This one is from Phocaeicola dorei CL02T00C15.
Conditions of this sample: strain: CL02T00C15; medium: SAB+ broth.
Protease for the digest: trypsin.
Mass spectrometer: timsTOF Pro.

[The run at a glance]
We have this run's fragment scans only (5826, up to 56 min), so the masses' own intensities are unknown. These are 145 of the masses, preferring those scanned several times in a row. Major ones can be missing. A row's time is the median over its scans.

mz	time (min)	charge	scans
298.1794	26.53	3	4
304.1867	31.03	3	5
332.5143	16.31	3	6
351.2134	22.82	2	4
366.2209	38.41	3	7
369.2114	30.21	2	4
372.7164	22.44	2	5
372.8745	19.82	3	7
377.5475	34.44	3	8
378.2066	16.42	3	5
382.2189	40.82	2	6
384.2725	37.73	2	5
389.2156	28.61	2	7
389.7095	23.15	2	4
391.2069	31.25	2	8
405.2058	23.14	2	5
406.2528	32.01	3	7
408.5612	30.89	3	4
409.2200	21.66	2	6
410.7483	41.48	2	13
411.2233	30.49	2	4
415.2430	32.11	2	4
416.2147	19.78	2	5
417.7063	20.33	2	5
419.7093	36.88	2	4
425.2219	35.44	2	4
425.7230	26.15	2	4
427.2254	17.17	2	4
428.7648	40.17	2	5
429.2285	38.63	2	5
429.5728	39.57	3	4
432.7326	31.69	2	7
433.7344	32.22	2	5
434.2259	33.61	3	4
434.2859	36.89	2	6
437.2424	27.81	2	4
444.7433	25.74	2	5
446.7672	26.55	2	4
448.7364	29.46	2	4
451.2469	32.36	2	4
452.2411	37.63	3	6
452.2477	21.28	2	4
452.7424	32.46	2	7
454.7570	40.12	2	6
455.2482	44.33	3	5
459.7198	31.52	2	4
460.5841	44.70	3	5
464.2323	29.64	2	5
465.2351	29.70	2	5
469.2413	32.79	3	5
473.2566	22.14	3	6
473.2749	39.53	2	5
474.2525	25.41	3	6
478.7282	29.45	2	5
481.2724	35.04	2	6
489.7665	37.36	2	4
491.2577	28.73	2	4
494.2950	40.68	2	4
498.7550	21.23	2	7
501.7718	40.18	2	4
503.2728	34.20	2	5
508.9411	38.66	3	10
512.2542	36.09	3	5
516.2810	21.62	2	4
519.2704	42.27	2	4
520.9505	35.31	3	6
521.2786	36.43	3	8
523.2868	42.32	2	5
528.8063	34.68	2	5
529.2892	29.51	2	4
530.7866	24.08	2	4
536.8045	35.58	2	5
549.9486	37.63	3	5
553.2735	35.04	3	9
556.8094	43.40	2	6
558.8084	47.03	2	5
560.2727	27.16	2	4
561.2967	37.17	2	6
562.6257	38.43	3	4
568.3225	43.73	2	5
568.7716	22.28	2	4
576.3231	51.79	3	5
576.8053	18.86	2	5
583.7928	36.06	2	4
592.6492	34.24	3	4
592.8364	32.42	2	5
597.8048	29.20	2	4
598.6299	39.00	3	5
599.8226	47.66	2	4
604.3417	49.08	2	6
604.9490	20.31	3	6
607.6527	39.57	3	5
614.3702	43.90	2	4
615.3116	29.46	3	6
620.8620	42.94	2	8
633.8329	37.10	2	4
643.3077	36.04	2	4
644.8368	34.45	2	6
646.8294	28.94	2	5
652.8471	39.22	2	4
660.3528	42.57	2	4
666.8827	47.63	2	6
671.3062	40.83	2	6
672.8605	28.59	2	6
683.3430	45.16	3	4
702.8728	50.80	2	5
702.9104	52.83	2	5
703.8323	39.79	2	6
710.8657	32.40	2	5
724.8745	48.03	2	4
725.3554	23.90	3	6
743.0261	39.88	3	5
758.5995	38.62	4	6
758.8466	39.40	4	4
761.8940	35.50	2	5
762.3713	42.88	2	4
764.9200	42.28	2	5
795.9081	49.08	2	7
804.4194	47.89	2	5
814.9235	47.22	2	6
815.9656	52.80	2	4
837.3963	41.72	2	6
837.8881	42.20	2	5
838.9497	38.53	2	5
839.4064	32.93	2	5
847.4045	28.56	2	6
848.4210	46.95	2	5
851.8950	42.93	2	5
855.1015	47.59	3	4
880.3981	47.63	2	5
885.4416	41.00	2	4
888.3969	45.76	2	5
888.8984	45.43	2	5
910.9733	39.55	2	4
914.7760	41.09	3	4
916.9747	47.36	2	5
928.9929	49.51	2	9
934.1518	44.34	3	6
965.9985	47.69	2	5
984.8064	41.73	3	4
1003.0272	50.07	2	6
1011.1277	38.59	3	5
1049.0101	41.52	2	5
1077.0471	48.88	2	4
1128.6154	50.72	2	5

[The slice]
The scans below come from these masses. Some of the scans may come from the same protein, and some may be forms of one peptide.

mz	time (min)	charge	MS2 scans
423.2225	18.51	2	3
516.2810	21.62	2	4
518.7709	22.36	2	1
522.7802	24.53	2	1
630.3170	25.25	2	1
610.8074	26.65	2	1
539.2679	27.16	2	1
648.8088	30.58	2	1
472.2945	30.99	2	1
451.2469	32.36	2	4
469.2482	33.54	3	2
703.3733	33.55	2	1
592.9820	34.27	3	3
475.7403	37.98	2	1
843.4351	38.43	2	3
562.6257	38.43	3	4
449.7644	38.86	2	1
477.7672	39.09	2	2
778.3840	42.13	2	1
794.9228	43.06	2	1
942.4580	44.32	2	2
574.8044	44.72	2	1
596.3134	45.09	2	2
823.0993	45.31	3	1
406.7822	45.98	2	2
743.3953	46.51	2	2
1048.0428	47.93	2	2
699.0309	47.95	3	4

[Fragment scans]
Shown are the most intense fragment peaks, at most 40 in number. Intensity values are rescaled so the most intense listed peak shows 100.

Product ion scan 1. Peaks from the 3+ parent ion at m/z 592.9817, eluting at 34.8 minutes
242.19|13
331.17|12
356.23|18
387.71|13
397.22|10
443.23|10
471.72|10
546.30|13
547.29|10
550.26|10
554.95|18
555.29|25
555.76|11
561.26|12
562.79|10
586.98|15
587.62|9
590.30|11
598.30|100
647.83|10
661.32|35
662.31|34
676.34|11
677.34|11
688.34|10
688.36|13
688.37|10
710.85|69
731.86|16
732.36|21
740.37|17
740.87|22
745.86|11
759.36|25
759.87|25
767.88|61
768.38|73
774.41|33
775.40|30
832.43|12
Explained peaks:
| m/z | ion |
|---|---|
| 555.29 | y16+++ |
| 586.98 | prec-H2O+++ |
| 598.30 | y11++ |
| 647.83 | y12++ |
| 676.34 | b13++ |
| 731.86 | y14-NH3++ |
| 732.36 | y14-NH3++ isotope |
| 740.37 | y14++ |
| 740.87 | y14++ isotope |
| 832.43 | y16++ |
Peptide candidates:
1) IAIQGVPGSYHDIAAHK (strong)
From: prephenate dehydratase (CE91St7_24000, A0A076INN0)

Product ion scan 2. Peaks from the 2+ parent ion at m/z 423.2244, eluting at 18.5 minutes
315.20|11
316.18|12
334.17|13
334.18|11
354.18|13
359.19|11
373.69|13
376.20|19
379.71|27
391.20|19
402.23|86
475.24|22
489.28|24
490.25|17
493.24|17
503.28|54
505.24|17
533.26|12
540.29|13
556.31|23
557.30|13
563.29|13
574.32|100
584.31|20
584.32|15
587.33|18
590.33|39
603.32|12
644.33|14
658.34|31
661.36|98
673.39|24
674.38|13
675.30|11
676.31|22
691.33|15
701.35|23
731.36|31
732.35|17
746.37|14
Explained peaks:
| m/z | ion |
|---|---|
| 490.25 | y4 |
| 658.34 | y6 |
Peptide candidates:
1) VSPAVEDK via the M+1 peak (weak)
2) LNDAIGDK (very weak)
Another sequence also explains some of the peaks.
From: Efflux RND transporter periplasmic adaptor subunit (FSA04_20930, A0A5C6K2L0), if the peptide is right

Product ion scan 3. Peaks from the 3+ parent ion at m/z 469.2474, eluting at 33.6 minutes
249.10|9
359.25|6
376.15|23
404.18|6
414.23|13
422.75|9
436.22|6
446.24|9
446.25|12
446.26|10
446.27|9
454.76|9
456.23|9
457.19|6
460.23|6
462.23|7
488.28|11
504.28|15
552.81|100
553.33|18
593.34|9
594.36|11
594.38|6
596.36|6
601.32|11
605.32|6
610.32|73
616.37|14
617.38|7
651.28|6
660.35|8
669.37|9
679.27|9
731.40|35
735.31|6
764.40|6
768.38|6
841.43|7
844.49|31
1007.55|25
Explained peaks:
| m/z | ion |
|---|---|
| 414.23 | y7-NH3++ |
| 422.75 | y7++ |
| 488.28 | y4 |
| 504.28 | y8++ |
| 552.81 | y9++ |
| 601.32 | y10-H2O++ |
| 610.32 | y10++ |
| 731.40 | y6 |
| 844.49 | y7 |
| 1007.55 | y8 |
Peptide candidates:
1) SVDPYLDKEALR (moderate)
2) SVDPYLDKEAIR (very weak)
The sequence fits with Ile and with Leu.
From: TonB family protein (FSA04_08155, A0A5C6L939)

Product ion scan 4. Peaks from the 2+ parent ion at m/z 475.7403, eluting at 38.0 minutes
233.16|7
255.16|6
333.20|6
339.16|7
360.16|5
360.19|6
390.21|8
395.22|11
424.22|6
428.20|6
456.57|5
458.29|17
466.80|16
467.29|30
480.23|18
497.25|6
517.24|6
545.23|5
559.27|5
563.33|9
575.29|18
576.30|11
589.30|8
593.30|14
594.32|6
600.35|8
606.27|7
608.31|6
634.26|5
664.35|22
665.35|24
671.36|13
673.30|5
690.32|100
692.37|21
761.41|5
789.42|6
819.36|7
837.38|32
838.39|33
Explained peaks:
| m/z | ion |
|---|---|
| 233.16 | a2 |
| 390.21 | y3 |
| 575.29 | y5 |
| 673.30 | y6-NH3 |
| 690.32 | y6 |
| 819.36 | y7-H2O |
| 837.38 | y7 |
| 838.39 | y7 isotope |
Peptide candidates:
1) LFDGQWGK (very strong)
From: Multiple inositol polyphosphate phosphatase 1 (QNN11_07840, A0AA95KXV7)

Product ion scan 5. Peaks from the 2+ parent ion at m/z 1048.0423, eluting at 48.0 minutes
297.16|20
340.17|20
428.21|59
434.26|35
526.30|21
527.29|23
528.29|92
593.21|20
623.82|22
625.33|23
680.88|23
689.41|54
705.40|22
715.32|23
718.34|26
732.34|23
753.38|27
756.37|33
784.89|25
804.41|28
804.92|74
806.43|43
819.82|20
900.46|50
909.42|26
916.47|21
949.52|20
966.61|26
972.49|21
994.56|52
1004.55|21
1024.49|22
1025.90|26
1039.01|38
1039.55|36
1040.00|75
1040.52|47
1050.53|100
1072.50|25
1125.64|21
Explained peaks:
| m/z | ion |
|---|---|
| 434.26 | y4 |
| 625.33 | b6-NH3 |
| 689.41 | y7 |
| 732.34 | b14++ |
| 753.38 | b7-H2O |
| 994.56 | y10 |
| 1039.55 | prec-NH3++ |
Peptide candidates:
1) VKEGDLEQAMAAYGVVTSVK (weak)
From: RNA-binding protein (F2Y51_19880, A0A4Q5HNJ4), if the peptide is right

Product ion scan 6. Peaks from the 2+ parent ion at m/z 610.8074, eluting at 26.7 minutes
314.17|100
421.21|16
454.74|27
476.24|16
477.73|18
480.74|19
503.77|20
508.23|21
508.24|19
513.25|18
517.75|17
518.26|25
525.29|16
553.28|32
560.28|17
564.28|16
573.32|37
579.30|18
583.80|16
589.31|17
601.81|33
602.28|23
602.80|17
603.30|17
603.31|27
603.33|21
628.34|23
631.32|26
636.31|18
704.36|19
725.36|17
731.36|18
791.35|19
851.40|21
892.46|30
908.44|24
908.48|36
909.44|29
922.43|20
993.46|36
Explained peaks:
| m/z | ion |
|---|---|
| 579.30 | y4 |
| 601.81 | prec-H2O++ |
| 602.28 | prec-NH3++ |
| 636.31 | y5 |
| 851.40 | y7 |
| 922.43 | y8 |
| 993.46 | y9 |
Peptide candidates:
1) INAANTGQFER (very strong)
From: Fe-S cluster assembly protein SufB (sufB, A0AAX2R0F0)

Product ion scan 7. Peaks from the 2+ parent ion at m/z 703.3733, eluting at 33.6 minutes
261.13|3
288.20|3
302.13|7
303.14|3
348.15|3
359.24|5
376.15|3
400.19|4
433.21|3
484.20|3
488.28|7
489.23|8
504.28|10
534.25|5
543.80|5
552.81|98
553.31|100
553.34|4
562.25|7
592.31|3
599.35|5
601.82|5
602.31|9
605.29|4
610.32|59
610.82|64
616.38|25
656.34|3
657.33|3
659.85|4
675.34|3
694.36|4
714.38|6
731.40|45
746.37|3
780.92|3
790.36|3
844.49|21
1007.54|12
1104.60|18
Explained peaks:
| m/z | ion |
|---|---|
| 261.13 | internal PY |
| 288.20 | y2 |
| 302.13 | b3 |
| 359.24 | y3 |
| 376.15 | internal DPY |
| 488.28 | y4 |
| 489.23 | internal DPYL |
| 504.28 | y8++ |
| 543.80 | y9-H2O++ |
| 552.81 | y9++ |
| 553.31 | y9++ isotope |
| 562.25 | b5 |
| 599.35 | y5-NH3 |
| 610.32 | y10++ |
| 610.82 | y10++ isotope |
| 616.38 | y5 |
| 657.33 | b6-H2O |
| 659.85 | y11++ |
| 675.34 | b6 |
| 694.36 | prec-H2O++ |
| 714.38 | y6-NH3 |
| 731.40 | y6 |
| 746.37 | internal PYLDKE |
| 790.36 | b7 |
| 844.49 | y7 |
| 1007.54 | y8 |
| 1104.60 | y9 |
Peptide candidates:
1) SVDPYLDKEALR (moderate)
2) SVDPYLDKEAIR (very weak)
The sequence fits with Ile and with Leu.
From: TonB family protein (FSA04_08155, A0A5C6L939)

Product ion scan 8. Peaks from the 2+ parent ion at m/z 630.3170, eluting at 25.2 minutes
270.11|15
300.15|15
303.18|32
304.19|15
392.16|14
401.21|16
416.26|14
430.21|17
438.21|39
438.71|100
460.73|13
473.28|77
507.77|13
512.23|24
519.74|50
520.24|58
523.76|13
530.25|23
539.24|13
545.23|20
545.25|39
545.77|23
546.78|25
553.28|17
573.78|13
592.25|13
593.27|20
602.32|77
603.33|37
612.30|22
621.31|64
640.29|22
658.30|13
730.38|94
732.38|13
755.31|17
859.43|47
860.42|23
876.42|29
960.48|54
Explained peaks:
| m/z | ion |
|---|---|
| 300.15 | b3 |
| 303.18 | y3 |
| 401.21 | b4 |
| 416.26 | y4 |
| 473.28 | y5 |
| 512.23 | b5-H2O |
| 530.25 | b5 |
| 545.25 | y10++ |
| 573.78 | y11++ |
| 602.32 | y6 |
| 621.31 | prec-H2O++ |
| 640.29 | b6-H2O |
| 658.30 | b6 |
| 730.38 | y7 |
| 859.43 | y8 |
| 960.48 | y9 |
Peptide candidates:
1) LGETEQEGIAGR (very strong)
From: Multiple inositol polyphosphate phosphatase 1 (QNN11_07840, A0AA95KXV7)

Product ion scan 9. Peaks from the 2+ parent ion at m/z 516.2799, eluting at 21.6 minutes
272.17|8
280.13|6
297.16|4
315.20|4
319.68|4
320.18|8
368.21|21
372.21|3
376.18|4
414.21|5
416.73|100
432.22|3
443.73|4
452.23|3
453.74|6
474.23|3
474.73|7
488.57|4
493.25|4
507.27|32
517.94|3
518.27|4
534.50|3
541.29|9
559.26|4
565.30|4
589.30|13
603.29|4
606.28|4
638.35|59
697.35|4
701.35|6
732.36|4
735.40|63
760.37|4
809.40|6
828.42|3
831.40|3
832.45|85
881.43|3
Explained peaks:
| m/z | ion |
|---|---|
| 280.13 | b3-NH3 |
| 297.16 | b3 |
| 315.20 | y3 |
| 319.68 | y6++ |
| 368.21 | y7++ |
| 416.73 | y8++ |
| 443.73 | y9-NH3++ |
| 474.23 | b5-NH3 |
| 507.27 | prec-H2O++ |
| 541.29 | y5 |
| 589.30 | internal PPPPEA |
| 638.35 | y6 |
| 735.40 | y7 |
| 832.45 | y8 |
Peptide candidates:
1) QAPPPPEAPK (very strong)
From: TonB family protein (FSA04_08155, A0A5C6L939)

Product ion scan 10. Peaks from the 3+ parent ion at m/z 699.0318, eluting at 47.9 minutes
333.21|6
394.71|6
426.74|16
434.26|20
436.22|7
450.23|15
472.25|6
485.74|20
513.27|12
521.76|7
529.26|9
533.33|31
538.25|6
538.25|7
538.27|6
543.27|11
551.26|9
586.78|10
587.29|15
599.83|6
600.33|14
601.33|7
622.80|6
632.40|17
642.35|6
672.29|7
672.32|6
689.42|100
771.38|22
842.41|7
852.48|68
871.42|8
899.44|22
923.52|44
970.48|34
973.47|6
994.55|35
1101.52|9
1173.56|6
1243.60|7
Explained peaks:
| m/z | ion |
|---|---|
| 333.21 | y3 |
| 426.74 | y8++ |
| 434.26 | y4 |
| 450.23 | b8++ |
| 485.74 | b9++ |
| 529.26 | b5 |
| 533.33 | y5 |
| 551.26 | b10++ |
| 586.78 | b11++ |
| 632.40 | y6 |
| 642.35 | b6 |
| 689.42 | y7 |
| 771.38 | b7 |
| 852.48 | y8 |
| 899.44 | b8 |
| 923.52 | y9 |
| 970.48 | b9 |
| 994.55 | y10 |
| 1101.52 | b10 |
| 1243.60 | b12 |
Peptide candidates:
1) VKEGDLEQAMAAYGVVTSVK (very strong)
From: RNA-binding protein (F2Y51_19880, A0A4Q5HNJ4)

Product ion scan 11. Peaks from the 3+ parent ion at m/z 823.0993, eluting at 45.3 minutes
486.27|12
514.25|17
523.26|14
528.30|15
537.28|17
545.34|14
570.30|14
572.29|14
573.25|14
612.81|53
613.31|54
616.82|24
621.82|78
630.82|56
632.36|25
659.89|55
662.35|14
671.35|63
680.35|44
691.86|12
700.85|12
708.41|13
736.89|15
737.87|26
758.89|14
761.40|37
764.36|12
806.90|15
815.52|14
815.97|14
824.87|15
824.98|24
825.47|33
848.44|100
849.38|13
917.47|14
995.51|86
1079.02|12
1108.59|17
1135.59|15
Explained peaks:
| m/z | ion |
|---|---|
| 528.30 | b5 |
| 545.34 | y5 |
| 621.82 | b12-H2O++ |
| 630.82 | b12++ |
| 632.36 | y6 |
| 671.35 | b13-H2O++ |
| 680.35 | b13++ |
| 736.89 | b14++ |
| 761.40 | y7 |
| 848.44 | y8 |
| 995.51 | y9 |
| 1108.59 | y10 |
Peptide candidates:
1) VVLTDKEGTESTVLFSESGEVLK (strong)
From: Beta-lactamase-inhibitor-like PepSY-like domain-containing protein (CE91St7_05080, A0A076IZB5)

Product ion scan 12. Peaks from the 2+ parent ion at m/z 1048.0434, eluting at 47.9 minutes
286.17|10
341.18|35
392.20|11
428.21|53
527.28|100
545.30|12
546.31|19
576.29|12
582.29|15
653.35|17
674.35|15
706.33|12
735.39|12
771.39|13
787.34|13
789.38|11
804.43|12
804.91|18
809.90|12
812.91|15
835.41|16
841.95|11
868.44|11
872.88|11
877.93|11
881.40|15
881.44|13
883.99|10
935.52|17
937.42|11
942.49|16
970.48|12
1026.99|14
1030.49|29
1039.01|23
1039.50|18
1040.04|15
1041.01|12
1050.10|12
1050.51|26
Explained peaks:
| m/z | ion |
|---|---|
| 771.39 | b7 |
| 881.44 | b8-H2O |
| 942.49 | a9 |
| 970.48 | b9 |
Peptide candidates:
1) VKEGDLEQAMAAYGVVTSVK (weak)
From: RNA-binding protein (F2Y51_19880, A0A4Q5HNJ4), if the peptide is right

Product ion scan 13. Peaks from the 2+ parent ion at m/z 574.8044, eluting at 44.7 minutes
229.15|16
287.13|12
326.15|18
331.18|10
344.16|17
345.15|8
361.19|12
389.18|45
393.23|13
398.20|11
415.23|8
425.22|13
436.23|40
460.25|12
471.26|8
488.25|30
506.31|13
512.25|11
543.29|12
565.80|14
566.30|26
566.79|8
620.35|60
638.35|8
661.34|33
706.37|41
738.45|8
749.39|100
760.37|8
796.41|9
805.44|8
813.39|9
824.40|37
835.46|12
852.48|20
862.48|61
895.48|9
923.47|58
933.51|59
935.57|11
Explained peaks:
| m/z | ion |
|---|---|
| 287.13 | b3 |
| 393.23 | y3 |
| 506.31 | y4 |
| 565.80 | prec-H2O++ |
| 566.30 | prec-NH3++ |
| 620.35 | y5 |
| 749.39 | y6 |
| 862.48 | y7 |
| 933.51 | y8 |
Peptide candidates:
1) NTAIENIFAR (very strong)
From: Nitroreductase family protein (DWW04_04780, A0A0K2HLE7)

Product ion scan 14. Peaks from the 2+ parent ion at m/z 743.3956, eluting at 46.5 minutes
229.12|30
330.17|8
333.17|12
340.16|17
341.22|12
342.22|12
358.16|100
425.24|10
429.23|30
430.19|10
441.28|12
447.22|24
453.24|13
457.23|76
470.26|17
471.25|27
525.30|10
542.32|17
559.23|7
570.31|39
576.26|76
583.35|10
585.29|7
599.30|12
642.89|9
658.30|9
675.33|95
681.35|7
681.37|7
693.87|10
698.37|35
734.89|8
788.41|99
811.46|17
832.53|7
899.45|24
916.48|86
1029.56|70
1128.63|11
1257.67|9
Explained peaks:
| m/z | ion |
|---|---|
| 229.12 | b2 |
| 330.17 | a3 |
| 333.17 | y3 |
| 340.16 | b3-H2O |
| 341.22 | internal VLQ |
| 358.16 | b3 |
| 429.23 | a4 |
| 430.19 | y4-NH3 |
| 447.22 | y4 |
| 457.23 | b4 |
| 470.26 | internal EVLQ |
| 471.25 | internal EEVL |
| 542.32 | a5 |
| 559.23 | y5-NH3 |
| 570.31 | b5 |
| 576.26 | y5 |
| 658.30 | y6-NH3 |
| 675.33 | y6 |
| 681.35 | b6-NH3 |
| 693.87 | y12++ |
| 698.37 | b6 |
| 734.89 | prec-NH3++ |
| 788.41 | y7 |
| 811.46 | b7 |
| 899.45 | y8-NH3 |
| 916.48 | y8 |
| 1029.56 | y9 |
| 1128.63 | y10 |
| 1257.67 | y11 |
Peptide candidates:
1) VEEVLQIVENDAK (very strong)
From: TonB family protein (FSA04_08155, A0A5C6L939)

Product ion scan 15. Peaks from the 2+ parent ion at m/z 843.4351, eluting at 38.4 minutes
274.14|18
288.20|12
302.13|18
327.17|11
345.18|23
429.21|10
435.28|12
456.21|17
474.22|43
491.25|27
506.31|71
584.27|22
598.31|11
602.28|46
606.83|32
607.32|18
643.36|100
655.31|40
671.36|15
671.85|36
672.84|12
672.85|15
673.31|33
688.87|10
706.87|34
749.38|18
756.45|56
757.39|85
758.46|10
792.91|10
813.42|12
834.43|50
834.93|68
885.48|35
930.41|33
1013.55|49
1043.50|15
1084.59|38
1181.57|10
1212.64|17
Explained peaks:
| m/z | ion |
|---|---|
| 274.14 | b3 |
| 288.20 | y2 |
| 302.13 | internal TAE |
| 327.17 | b4-H2O |
| 345.18 | b4 |
| 435.28 | y3 |
| 456.21 | b5-H2O |
| 474.22 | b5 |
| 506.31 | y4 |
| 584.27 | b6-H2O |
| 598.31 | y10-NH3++ |
| 602.28 | b6 |
| 606.83 | y10++ |
| 643.36 | y5 |
| 655.31 | b7-H2O |
| 671.36 | y11++ |
| 673.31 | b7 |
| 706.87 | y12++ |
| 756.45 | y6 |
| 757.39 | y13++ |
| 792.91 | y14++ |
| 834.43 | prec-H2O++ |
| 834.93 | prec-NH3++ |
| 885.48 | y7 |
| 930.41 | b9 |
| 1013.55 | y8 |
| 1043.50 | b10 |
| 1084.59 | y9 |
| 1212.64 | y10 |
Peptide candidates:
1) TATAEQAQEIHAFIR (very strong)
From: Triosephosphate isomerase (tpiA, A0A5M5ZUY7)

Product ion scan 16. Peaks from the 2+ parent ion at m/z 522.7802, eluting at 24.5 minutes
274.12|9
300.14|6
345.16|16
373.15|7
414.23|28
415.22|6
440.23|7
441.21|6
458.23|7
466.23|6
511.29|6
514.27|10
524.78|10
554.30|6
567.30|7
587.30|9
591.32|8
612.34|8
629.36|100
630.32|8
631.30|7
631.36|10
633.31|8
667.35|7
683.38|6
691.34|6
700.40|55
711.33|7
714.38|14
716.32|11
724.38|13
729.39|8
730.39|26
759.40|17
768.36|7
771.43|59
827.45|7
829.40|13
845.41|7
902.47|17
Explained peaks:
| m/z | ion |
|---|---|
| 274.12 | b3 |
| 345.16 | b4 |
| 414.23 | y4-NH3 |
| 514.27 | prec-NH3++ |
| 612.34 | y6-NH3 |
| 629.36 | y6 |
| 683.38 | y7-NH3 |
| 700.40 | y7 |
| 771.43 | y8 |
| 902.47 | y9 |
Peptide candidates:
1) AAMAAPTAVNK (strong)
From: Nitroreductase family protein (DWW04_04780, A0A0K2HLE7)

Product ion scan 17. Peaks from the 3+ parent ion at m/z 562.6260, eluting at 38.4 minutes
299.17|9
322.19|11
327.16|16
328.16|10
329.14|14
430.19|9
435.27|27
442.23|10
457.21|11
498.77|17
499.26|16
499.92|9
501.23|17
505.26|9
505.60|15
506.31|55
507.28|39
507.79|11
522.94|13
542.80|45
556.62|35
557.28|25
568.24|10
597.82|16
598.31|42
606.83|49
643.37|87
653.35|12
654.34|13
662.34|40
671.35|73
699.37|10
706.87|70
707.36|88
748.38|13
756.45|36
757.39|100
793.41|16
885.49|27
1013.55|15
Same neutral mass as scan 15, in a different charge state and at about the same time. Recurring here: that scan's y5, y6, y7, y8, y10++, y11++, y12++ and y13++.
Explained peaks:
| m/z | ion |
|---|---|
| 322.19 | y5++ |
| 327.16 | b4-H2O |
| 328.16 | internal QAQ |
| 329.14 | internal AEQ |
| 430.19 | internal TAEQ |
| 435.27 | y3 |
| 442.23 | internal AQEI |
| 457.21 | internal EQAQ |
| 498.77 | y8-NH3++ |
| 505.26 | y13+++ |
| 505.60 | y13+++ isotope |
| 506.31 | y4 |
| 507.28 | y8++ |
| 542.80 | y9++ |
| 556.62 | prec-H2O+++ |
| 597.82 | y10-H2O++ |
| 598.31 | y10-NH3++ |
| 606.83 | y10++ |
| 643.37 | y5 |
| 662.34 | y11-H2O++ |
| 671.35 | y11++ |
| 706.87 | y12++ |
| 707.36 | y12++ isotope |
| 748.38 | y13-H2O++ |
| 756.45 | y6 |
| 757.39 | y13++ |
| 885.49 | y7 |
| 1013.55 | y8 |
Peptide candidates:
1) TATAEQAQEIHAFIR (very strong)
From: Triosephosphate isomerase (tpiA, A0A5M5ZUY7)

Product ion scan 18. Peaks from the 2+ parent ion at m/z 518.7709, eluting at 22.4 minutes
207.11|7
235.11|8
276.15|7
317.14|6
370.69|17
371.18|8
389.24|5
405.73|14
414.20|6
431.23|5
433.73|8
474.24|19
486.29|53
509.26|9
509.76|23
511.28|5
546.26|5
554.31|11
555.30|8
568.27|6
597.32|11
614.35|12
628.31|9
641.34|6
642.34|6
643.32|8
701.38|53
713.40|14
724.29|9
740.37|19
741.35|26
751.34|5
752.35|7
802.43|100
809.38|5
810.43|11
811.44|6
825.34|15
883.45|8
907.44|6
Explained peaks:
| m/z | ion |
|---|---|
| 207.11 | a2 |
| 235.11 | b2 |
| 276.15 | y2 |
| 317.14 | internal TSQ |
| 389.24 | y3 |
| 414.20 | internal TSQP |
| 474.24 | y8-H2O++ |
| 486.29 | y4 |
| 509.76 | prec-H2O++ |
| 597.32 | y5-NH3 |
| 614.35 | y5 |
| 701.38 | y6 |
| 802.43 | y7 |
Peptide candidates:
1) AYTSQPIEK (very strong)
From: Nitroreductase family protein (DWW04_04780, A0A0K2HLE7)

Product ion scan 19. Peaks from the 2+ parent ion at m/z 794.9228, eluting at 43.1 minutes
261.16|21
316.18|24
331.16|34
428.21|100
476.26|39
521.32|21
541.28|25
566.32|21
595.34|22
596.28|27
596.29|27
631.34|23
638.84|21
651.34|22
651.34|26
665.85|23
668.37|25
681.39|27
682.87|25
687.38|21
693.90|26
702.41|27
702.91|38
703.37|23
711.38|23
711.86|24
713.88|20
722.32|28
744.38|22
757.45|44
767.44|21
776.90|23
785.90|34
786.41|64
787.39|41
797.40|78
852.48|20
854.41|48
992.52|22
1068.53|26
Explained peaks:
| m/z | ion |
|---|---|
| 261.16 | y2 |
| 521.32 | y4 |
| 651.34 | y11-NH3++ |
| 785.90 | prec-H2O++ |
| 786.41 | prec-NH3++ |
| 1068.53 | b9 |
Peptide candidates:
1) NRPIEESLELFNK (weak)
From: Glutamine--tRNA ligase (FSA04_07415, A0A5C6KRP1), if the peptide is right

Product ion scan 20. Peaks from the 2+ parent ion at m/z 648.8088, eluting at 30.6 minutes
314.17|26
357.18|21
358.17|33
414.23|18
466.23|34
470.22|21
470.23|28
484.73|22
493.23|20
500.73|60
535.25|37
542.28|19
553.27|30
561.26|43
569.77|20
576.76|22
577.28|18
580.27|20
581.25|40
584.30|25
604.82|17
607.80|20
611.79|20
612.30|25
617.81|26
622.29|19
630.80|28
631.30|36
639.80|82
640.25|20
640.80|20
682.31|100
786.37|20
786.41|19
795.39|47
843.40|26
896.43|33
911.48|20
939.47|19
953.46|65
Explained peaks:
| m/z | ion |
|---|---|
| 466.23 | y4 |
| 561.26 | y11-NH3++ |
| 569.77 | y11++ |
| 581.25 | y5 |
| 611.79 | y12-NH3++ |
| 639.80 | prec-H2O++ |
| 682.31 | y6 |
| 795.39 | y7 |
| 896.43 | y8 |
| 953.46 | y9 |
Peptide candidates:
1) GTGQGTITDFDGK (very strong)
From: TonB-dependent receptor (E1I98_16600, A0A4R4GDP5)

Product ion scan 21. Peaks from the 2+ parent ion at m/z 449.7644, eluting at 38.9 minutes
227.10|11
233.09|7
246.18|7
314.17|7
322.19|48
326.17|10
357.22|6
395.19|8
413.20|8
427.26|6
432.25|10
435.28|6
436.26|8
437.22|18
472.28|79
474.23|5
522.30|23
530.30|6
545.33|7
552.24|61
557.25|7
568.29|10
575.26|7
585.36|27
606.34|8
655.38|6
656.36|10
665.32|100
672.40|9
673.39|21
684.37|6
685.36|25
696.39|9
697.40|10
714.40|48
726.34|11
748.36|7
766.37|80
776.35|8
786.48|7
Explained peaks:
| m/z | ion |
|---|---|
| 314.17 | b3 |
| 427.26 | b4 |
| 472.28 | y4 |
| 585.36 | y5 |
Peptide candidates:
1) LEAIDPLK (weak)
2) LAEIDPLK (very weak)
Two adjacent residues could be the other way round.
From: 4-deoxy-L-threo-5-hexosulose-uronate ketol-isomerase (kduI, A0AAE4LWX6), if the peptide is right

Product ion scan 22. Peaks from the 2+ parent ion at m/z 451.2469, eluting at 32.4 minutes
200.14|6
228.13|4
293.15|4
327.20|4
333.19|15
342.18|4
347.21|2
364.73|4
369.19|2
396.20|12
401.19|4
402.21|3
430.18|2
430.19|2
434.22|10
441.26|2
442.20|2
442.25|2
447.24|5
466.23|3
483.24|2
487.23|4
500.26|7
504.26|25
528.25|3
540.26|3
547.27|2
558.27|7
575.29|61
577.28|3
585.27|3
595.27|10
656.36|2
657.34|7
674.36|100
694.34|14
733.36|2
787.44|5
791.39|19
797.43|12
Explained peaks:
| m/z | ion |
|---|---|
| 200.14 | a2 |
| 228.13 | b2 |
| 327.20 | b3 |
| 333.19 | y2 |
| 342.18 | internal VAGN |
| 447.24 | y3 |
| 487.23 | y4-NH3 |
| 504.26 | y4 |
| 558.27 | y5-NH3 |
| 575.29 | y5 |
| 657.34 | y6-NH3 |
| 674.36 | y6 |
| 787.44 | y7 |
Peptide candidates:
1) NIVAGNWK (very strong)
From: Triosephosphate isomerase (tpiA, A0A5M5ZUY7)

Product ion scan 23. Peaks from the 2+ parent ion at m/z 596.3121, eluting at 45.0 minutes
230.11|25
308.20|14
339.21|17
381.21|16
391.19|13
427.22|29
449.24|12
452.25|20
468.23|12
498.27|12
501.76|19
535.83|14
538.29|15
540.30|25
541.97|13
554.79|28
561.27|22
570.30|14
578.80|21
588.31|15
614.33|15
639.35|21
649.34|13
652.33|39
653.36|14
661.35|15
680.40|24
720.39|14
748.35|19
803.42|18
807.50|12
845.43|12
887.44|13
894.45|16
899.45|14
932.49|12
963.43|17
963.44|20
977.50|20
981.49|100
Explained peaks:
| m/z | ion |
|---|---|
| 381.21 | y3 |
| 427.22 | b4 |
| 452.25 | y4 |
| 540.30 | b5 |
| 652.33 | y6 |
| 894.45 | y8 |
| 981.49 | y9 |
Peptide candidates:
1) PISELAEAFSK (very strong)
From: Leucine--tRNA ligase (leuS, A0A858XU05)

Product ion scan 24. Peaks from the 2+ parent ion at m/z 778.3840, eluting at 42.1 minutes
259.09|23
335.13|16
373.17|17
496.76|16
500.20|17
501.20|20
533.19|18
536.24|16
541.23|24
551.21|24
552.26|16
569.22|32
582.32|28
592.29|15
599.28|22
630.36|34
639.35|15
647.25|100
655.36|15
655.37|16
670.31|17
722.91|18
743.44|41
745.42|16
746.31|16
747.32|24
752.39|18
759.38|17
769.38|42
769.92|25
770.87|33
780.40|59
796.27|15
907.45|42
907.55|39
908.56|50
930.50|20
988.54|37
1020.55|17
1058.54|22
Explained peaks:
| m/z | ion |
|---|---|
| 335.13 | b3 |
| 630.36 | y5 |
| 743.44 | y6 |
| 769.38 | prec-H2O++ |
| 796.27 | b7-NH3 |
| 1058.54 | y9 |
Peptide candidates:
1) GYNYEDAIVLNER (strong)
From: DNA-directed RNA polymerase subunit beta (rpoB, A0A5C6KWV6)

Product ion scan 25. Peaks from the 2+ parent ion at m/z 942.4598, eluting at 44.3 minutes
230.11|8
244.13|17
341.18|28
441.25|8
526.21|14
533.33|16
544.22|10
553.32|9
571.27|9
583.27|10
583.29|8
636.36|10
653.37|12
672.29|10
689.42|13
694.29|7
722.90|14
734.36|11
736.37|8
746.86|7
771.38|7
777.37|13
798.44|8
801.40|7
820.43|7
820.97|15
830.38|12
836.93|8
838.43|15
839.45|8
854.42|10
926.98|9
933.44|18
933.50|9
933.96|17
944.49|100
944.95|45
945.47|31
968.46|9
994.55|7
Against scan 10, the neutral mass is about 211.17 Da lighter. Recurring here: scan 10's y5, y7 and y10.
Explained peaks:
| m/z | ion |
|---|---|
| 526.21 | b5-H2O |
| 533.33 | y5 |
| 544.22 | b5 |
| 672.29 | b6 |
| 689.42 | y7 |
| 933.44 | prec-H2O++ |
| 933.96 | prec-NH3++ |
| 994.55 | y10 |
Peptide candidates:
1) EGDLEQAM[Oxidation]AAYGVVTSVK (strong)
From: RNA-binding protein (F2Y51_19880, A0A4Q5HNJ4)

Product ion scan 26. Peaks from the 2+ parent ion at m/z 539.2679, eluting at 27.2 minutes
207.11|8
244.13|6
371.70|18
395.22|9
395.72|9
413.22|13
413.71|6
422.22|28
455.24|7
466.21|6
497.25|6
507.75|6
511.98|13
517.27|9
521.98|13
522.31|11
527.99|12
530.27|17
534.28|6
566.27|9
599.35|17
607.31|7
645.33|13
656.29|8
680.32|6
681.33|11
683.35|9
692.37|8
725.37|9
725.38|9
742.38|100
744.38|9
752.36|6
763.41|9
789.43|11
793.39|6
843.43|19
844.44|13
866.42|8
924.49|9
Explained peaks:
| m/z | ion |
|---|---|
| 207.11 | a2 |
| 371.70 | y7++ |
| 413.22 | y8-H2O++ |
| 413.71 | y8-NH3++ |
| 422.22 | y8++ |
| 517.27 | y5 |
| 530.27 | prec-H2O++ |
| 645.33 | y6 |
| 742.38 | y7 |
| 843.43 | y8 |
Peptide candidates:
1) SFTPQEGVGR (strong)
From: VWA domain-containing protein (FSA04_09000, A0A5C6KGG7)

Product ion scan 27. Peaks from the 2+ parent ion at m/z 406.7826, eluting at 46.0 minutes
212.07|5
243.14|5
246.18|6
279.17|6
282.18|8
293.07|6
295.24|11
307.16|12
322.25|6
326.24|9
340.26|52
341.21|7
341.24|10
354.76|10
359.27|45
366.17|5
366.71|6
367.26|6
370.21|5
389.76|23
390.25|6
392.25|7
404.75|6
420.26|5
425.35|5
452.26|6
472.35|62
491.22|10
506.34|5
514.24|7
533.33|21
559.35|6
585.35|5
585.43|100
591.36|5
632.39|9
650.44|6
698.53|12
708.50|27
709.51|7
Explained peaks:
| m/z | ion |
|---|---|
| 246.18 | y2 |
| 326.24 | internal ILV |
| 340.26 | internal LLI |
| 359.27 | y3 |
| 472.35 | y4 |
| 585.43 | y5 |
Peptide candidates:
1) NLLILVK (strong)
From: Glutamine--tRNA ligase (FSA04_07415, A0A5C6KRP1)

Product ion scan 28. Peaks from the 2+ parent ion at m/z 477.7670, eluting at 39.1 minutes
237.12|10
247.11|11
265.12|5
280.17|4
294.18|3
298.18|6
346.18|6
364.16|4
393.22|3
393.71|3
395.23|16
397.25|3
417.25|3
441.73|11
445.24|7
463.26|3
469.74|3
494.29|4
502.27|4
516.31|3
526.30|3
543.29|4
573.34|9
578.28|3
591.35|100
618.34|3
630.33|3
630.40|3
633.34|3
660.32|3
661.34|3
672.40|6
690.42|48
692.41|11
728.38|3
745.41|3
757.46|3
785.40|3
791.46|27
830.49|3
Explained peaks:
| m/z | ion |
|---|---|
| 237.12 | a2 |
| 247.11 | b2-H2O |
| 265.12 | b2 |
| 294.18 | y2 |
| 346.18 | b3-H2O |
| 395.23 | y3 |
| 445.24 | internal PVTF |
| 494.29 | y4 |
| 573.34 | y5-H2O |
| 591.35 | y5 |
| 672.40 | y6-H2O |
| 690.42 | y6 |
| 791.46 | y7 |
Peptide candidates:
1) YTVPVTFK (very strong)
From: TonB family protein (FSA04_08155, A0A5C6L939)

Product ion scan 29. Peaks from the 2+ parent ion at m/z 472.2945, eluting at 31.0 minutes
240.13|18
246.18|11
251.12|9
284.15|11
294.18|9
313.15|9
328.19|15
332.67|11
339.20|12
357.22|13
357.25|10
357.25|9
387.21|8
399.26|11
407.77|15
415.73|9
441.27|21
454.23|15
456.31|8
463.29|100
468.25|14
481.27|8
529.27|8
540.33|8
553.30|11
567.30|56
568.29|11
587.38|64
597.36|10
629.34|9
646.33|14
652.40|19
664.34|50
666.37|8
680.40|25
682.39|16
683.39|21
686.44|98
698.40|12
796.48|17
Explained peaks:
| m/z | ion |
|---|---|
| 240.13 | b2-H2O |
| 246.18 | y2 |
| 328.19 | internal VDL |
| 339.20 | b3-H2O |
| 357.22 | b3 |
| 399.26 | y7-NH3++ |
| 407.77 | y7++ |
| 441.27 | internal VDLL |
| 454.23 | b4-H2O |
| 463.29 | prec-H2O++ |
| 568.29 | b5-NH3 |
| 587.38 | y5 |
| 680.40 | b6-H2O |
| 686.44 | y6 |
| 698.40 | b6 |
Peptide candidates:
1) EKVDLLVK (very strong)
From: Nitroreductase family protein (DWW04_04780, A0A0K2HLE7)

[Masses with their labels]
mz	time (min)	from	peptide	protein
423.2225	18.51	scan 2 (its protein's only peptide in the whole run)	VSPAVEDK via the M+1 peak (only a guess)	Efflux RND transporter periplasmic adaptor subunit (A0A5C6K2L0), if the peptide is right (rests on one peptide)
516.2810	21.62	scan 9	QAPPPPEAPK	TonB family protein (A0A5C6L939)
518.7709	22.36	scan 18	AYTSQPIEK	Nitroreductase family protein (A0A0K2HLE7)
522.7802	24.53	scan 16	AAMAAPTAVNK	Nitroreductase family protein (A0A0K2HLE7)
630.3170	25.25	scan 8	LGETEQEGIAGR	Multiple inositol polyphosphate phosphatase 1 (A0AA95KXV7)
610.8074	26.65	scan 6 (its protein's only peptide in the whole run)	INAANTGQFER	sufB (rests on one peptide)
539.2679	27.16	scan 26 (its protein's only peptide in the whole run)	SFTPQEGVGR	VWA domain-containing protein (A0A5C6KGG7) (rests on one peptide)
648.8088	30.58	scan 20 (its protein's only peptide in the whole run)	GTGQGTITDFDGK	TonB-dependent receptor (A0A4R4GDP5) (rests on one peptide)
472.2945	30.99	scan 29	EKVDLLVK	Nitroreductase family protein (A0A0K2HLE7)
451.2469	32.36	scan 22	NIVAGNWK	tpiA
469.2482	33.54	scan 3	SVDPYLDKEALR (I or L uncertain)	TonB family protein (A0A5C6L939)
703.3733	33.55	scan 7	SVDPYLDKEALR (I or L uncertain)	TonB family protein (A0A5C6L939)
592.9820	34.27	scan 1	IAIQGVPGSYHDIAAHK	prephenate dehydratase (A0A076INN0)
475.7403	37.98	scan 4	LFDGQWGK	Multiple inositol polyphosphate phosphatase 1 (A0AA95KXV7)
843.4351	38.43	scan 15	TATAEQAQEIHAFIR	tpiA
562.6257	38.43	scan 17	TATAEQAQEIHAFIR	tpiA
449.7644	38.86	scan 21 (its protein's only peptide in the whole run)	LEAIDPLK (uncertain)	kduI, if the peptide is right (rests on one peptide)
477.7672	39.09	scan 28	YTVPVTFK	TonB family protein (A0A5C6L939)
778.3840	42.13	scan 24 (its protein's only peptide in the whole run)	GYNYEDAIVLNER	rpoB (rests on one peptide)
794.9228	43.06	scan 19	NRPIEESLELFNK (uncertain)	Glutamine--tRNA ligase (A0A5C6KRP1), if the peptide is right
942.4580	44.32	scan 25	EGDLEQAM[Oxidation]AAYGVVTSVK	RNA-binding protein (A0A4Q5HNJ4)
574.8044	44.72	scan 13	NTAIENIFAR	Nitroreductase family protein (A0A0K2HLE7)
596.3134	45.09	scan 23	PISELAEAFSK	leuS
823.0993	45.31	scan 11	VVLTDKEGTESTVLFSESGEVLK	Beta-lactamase-inhibitor-like PepSY-like domain-containing protein (A0A076IZB5)
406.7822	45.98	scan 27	NLLILVK	Glutamine--tRNA ligase (A0A5C6KRP1)
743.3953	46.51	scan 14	VEEVLQIVENDAK	TonB family protein (A0A5C6L939)
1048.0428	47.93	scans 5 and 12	VKEGDLEQAMAAYGVVTSVK (uncertain)	RNA-binding protein (A0A4Q5HNJ4), if the peptide is right
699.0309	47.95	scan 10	VKEGDLEQAMAAYGVVTSVK	RNA-binding protein (A0A4Q5HNJ4)

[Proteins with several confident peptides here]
- Scans 3, 7, 9, 14 and 28: 4 peptides of TonB family protein (FSA04_08155, A0A5C6L939). These scans cover residues 68-90, 185-196 and 218-225 of its 227 residues.
- Scans 4 and 8: 2 peptides of Multiple inositol polyphosphate phosphatase 1 (QNN11_07840, A0AA95KXV7). These scans cover residues 103-110 and 114-125 of its 425 residues.
- Scans 10 and 25: 2 peptides of RNA-binding protein (F2Y51_19880, A0A4Q5HNJ4). These scans cover residues 12-31 of its 81 residues. Scans 5 and 12 may belong here too.
- Scans 13, 16, 18 and 29: 4 peptides of Nitroreductase family protein (DWW04_04780, A0A0K2HLE7). These scans cover residues 38-47 and 52-79 of its 209 residues.
- Scans 15, 17 and 22: 2 peptides of Triosephosphate isomerase (tpiA, A0A5M5ZUY7). These scans cover residues 4-11 and 177-191 of its 251 residues.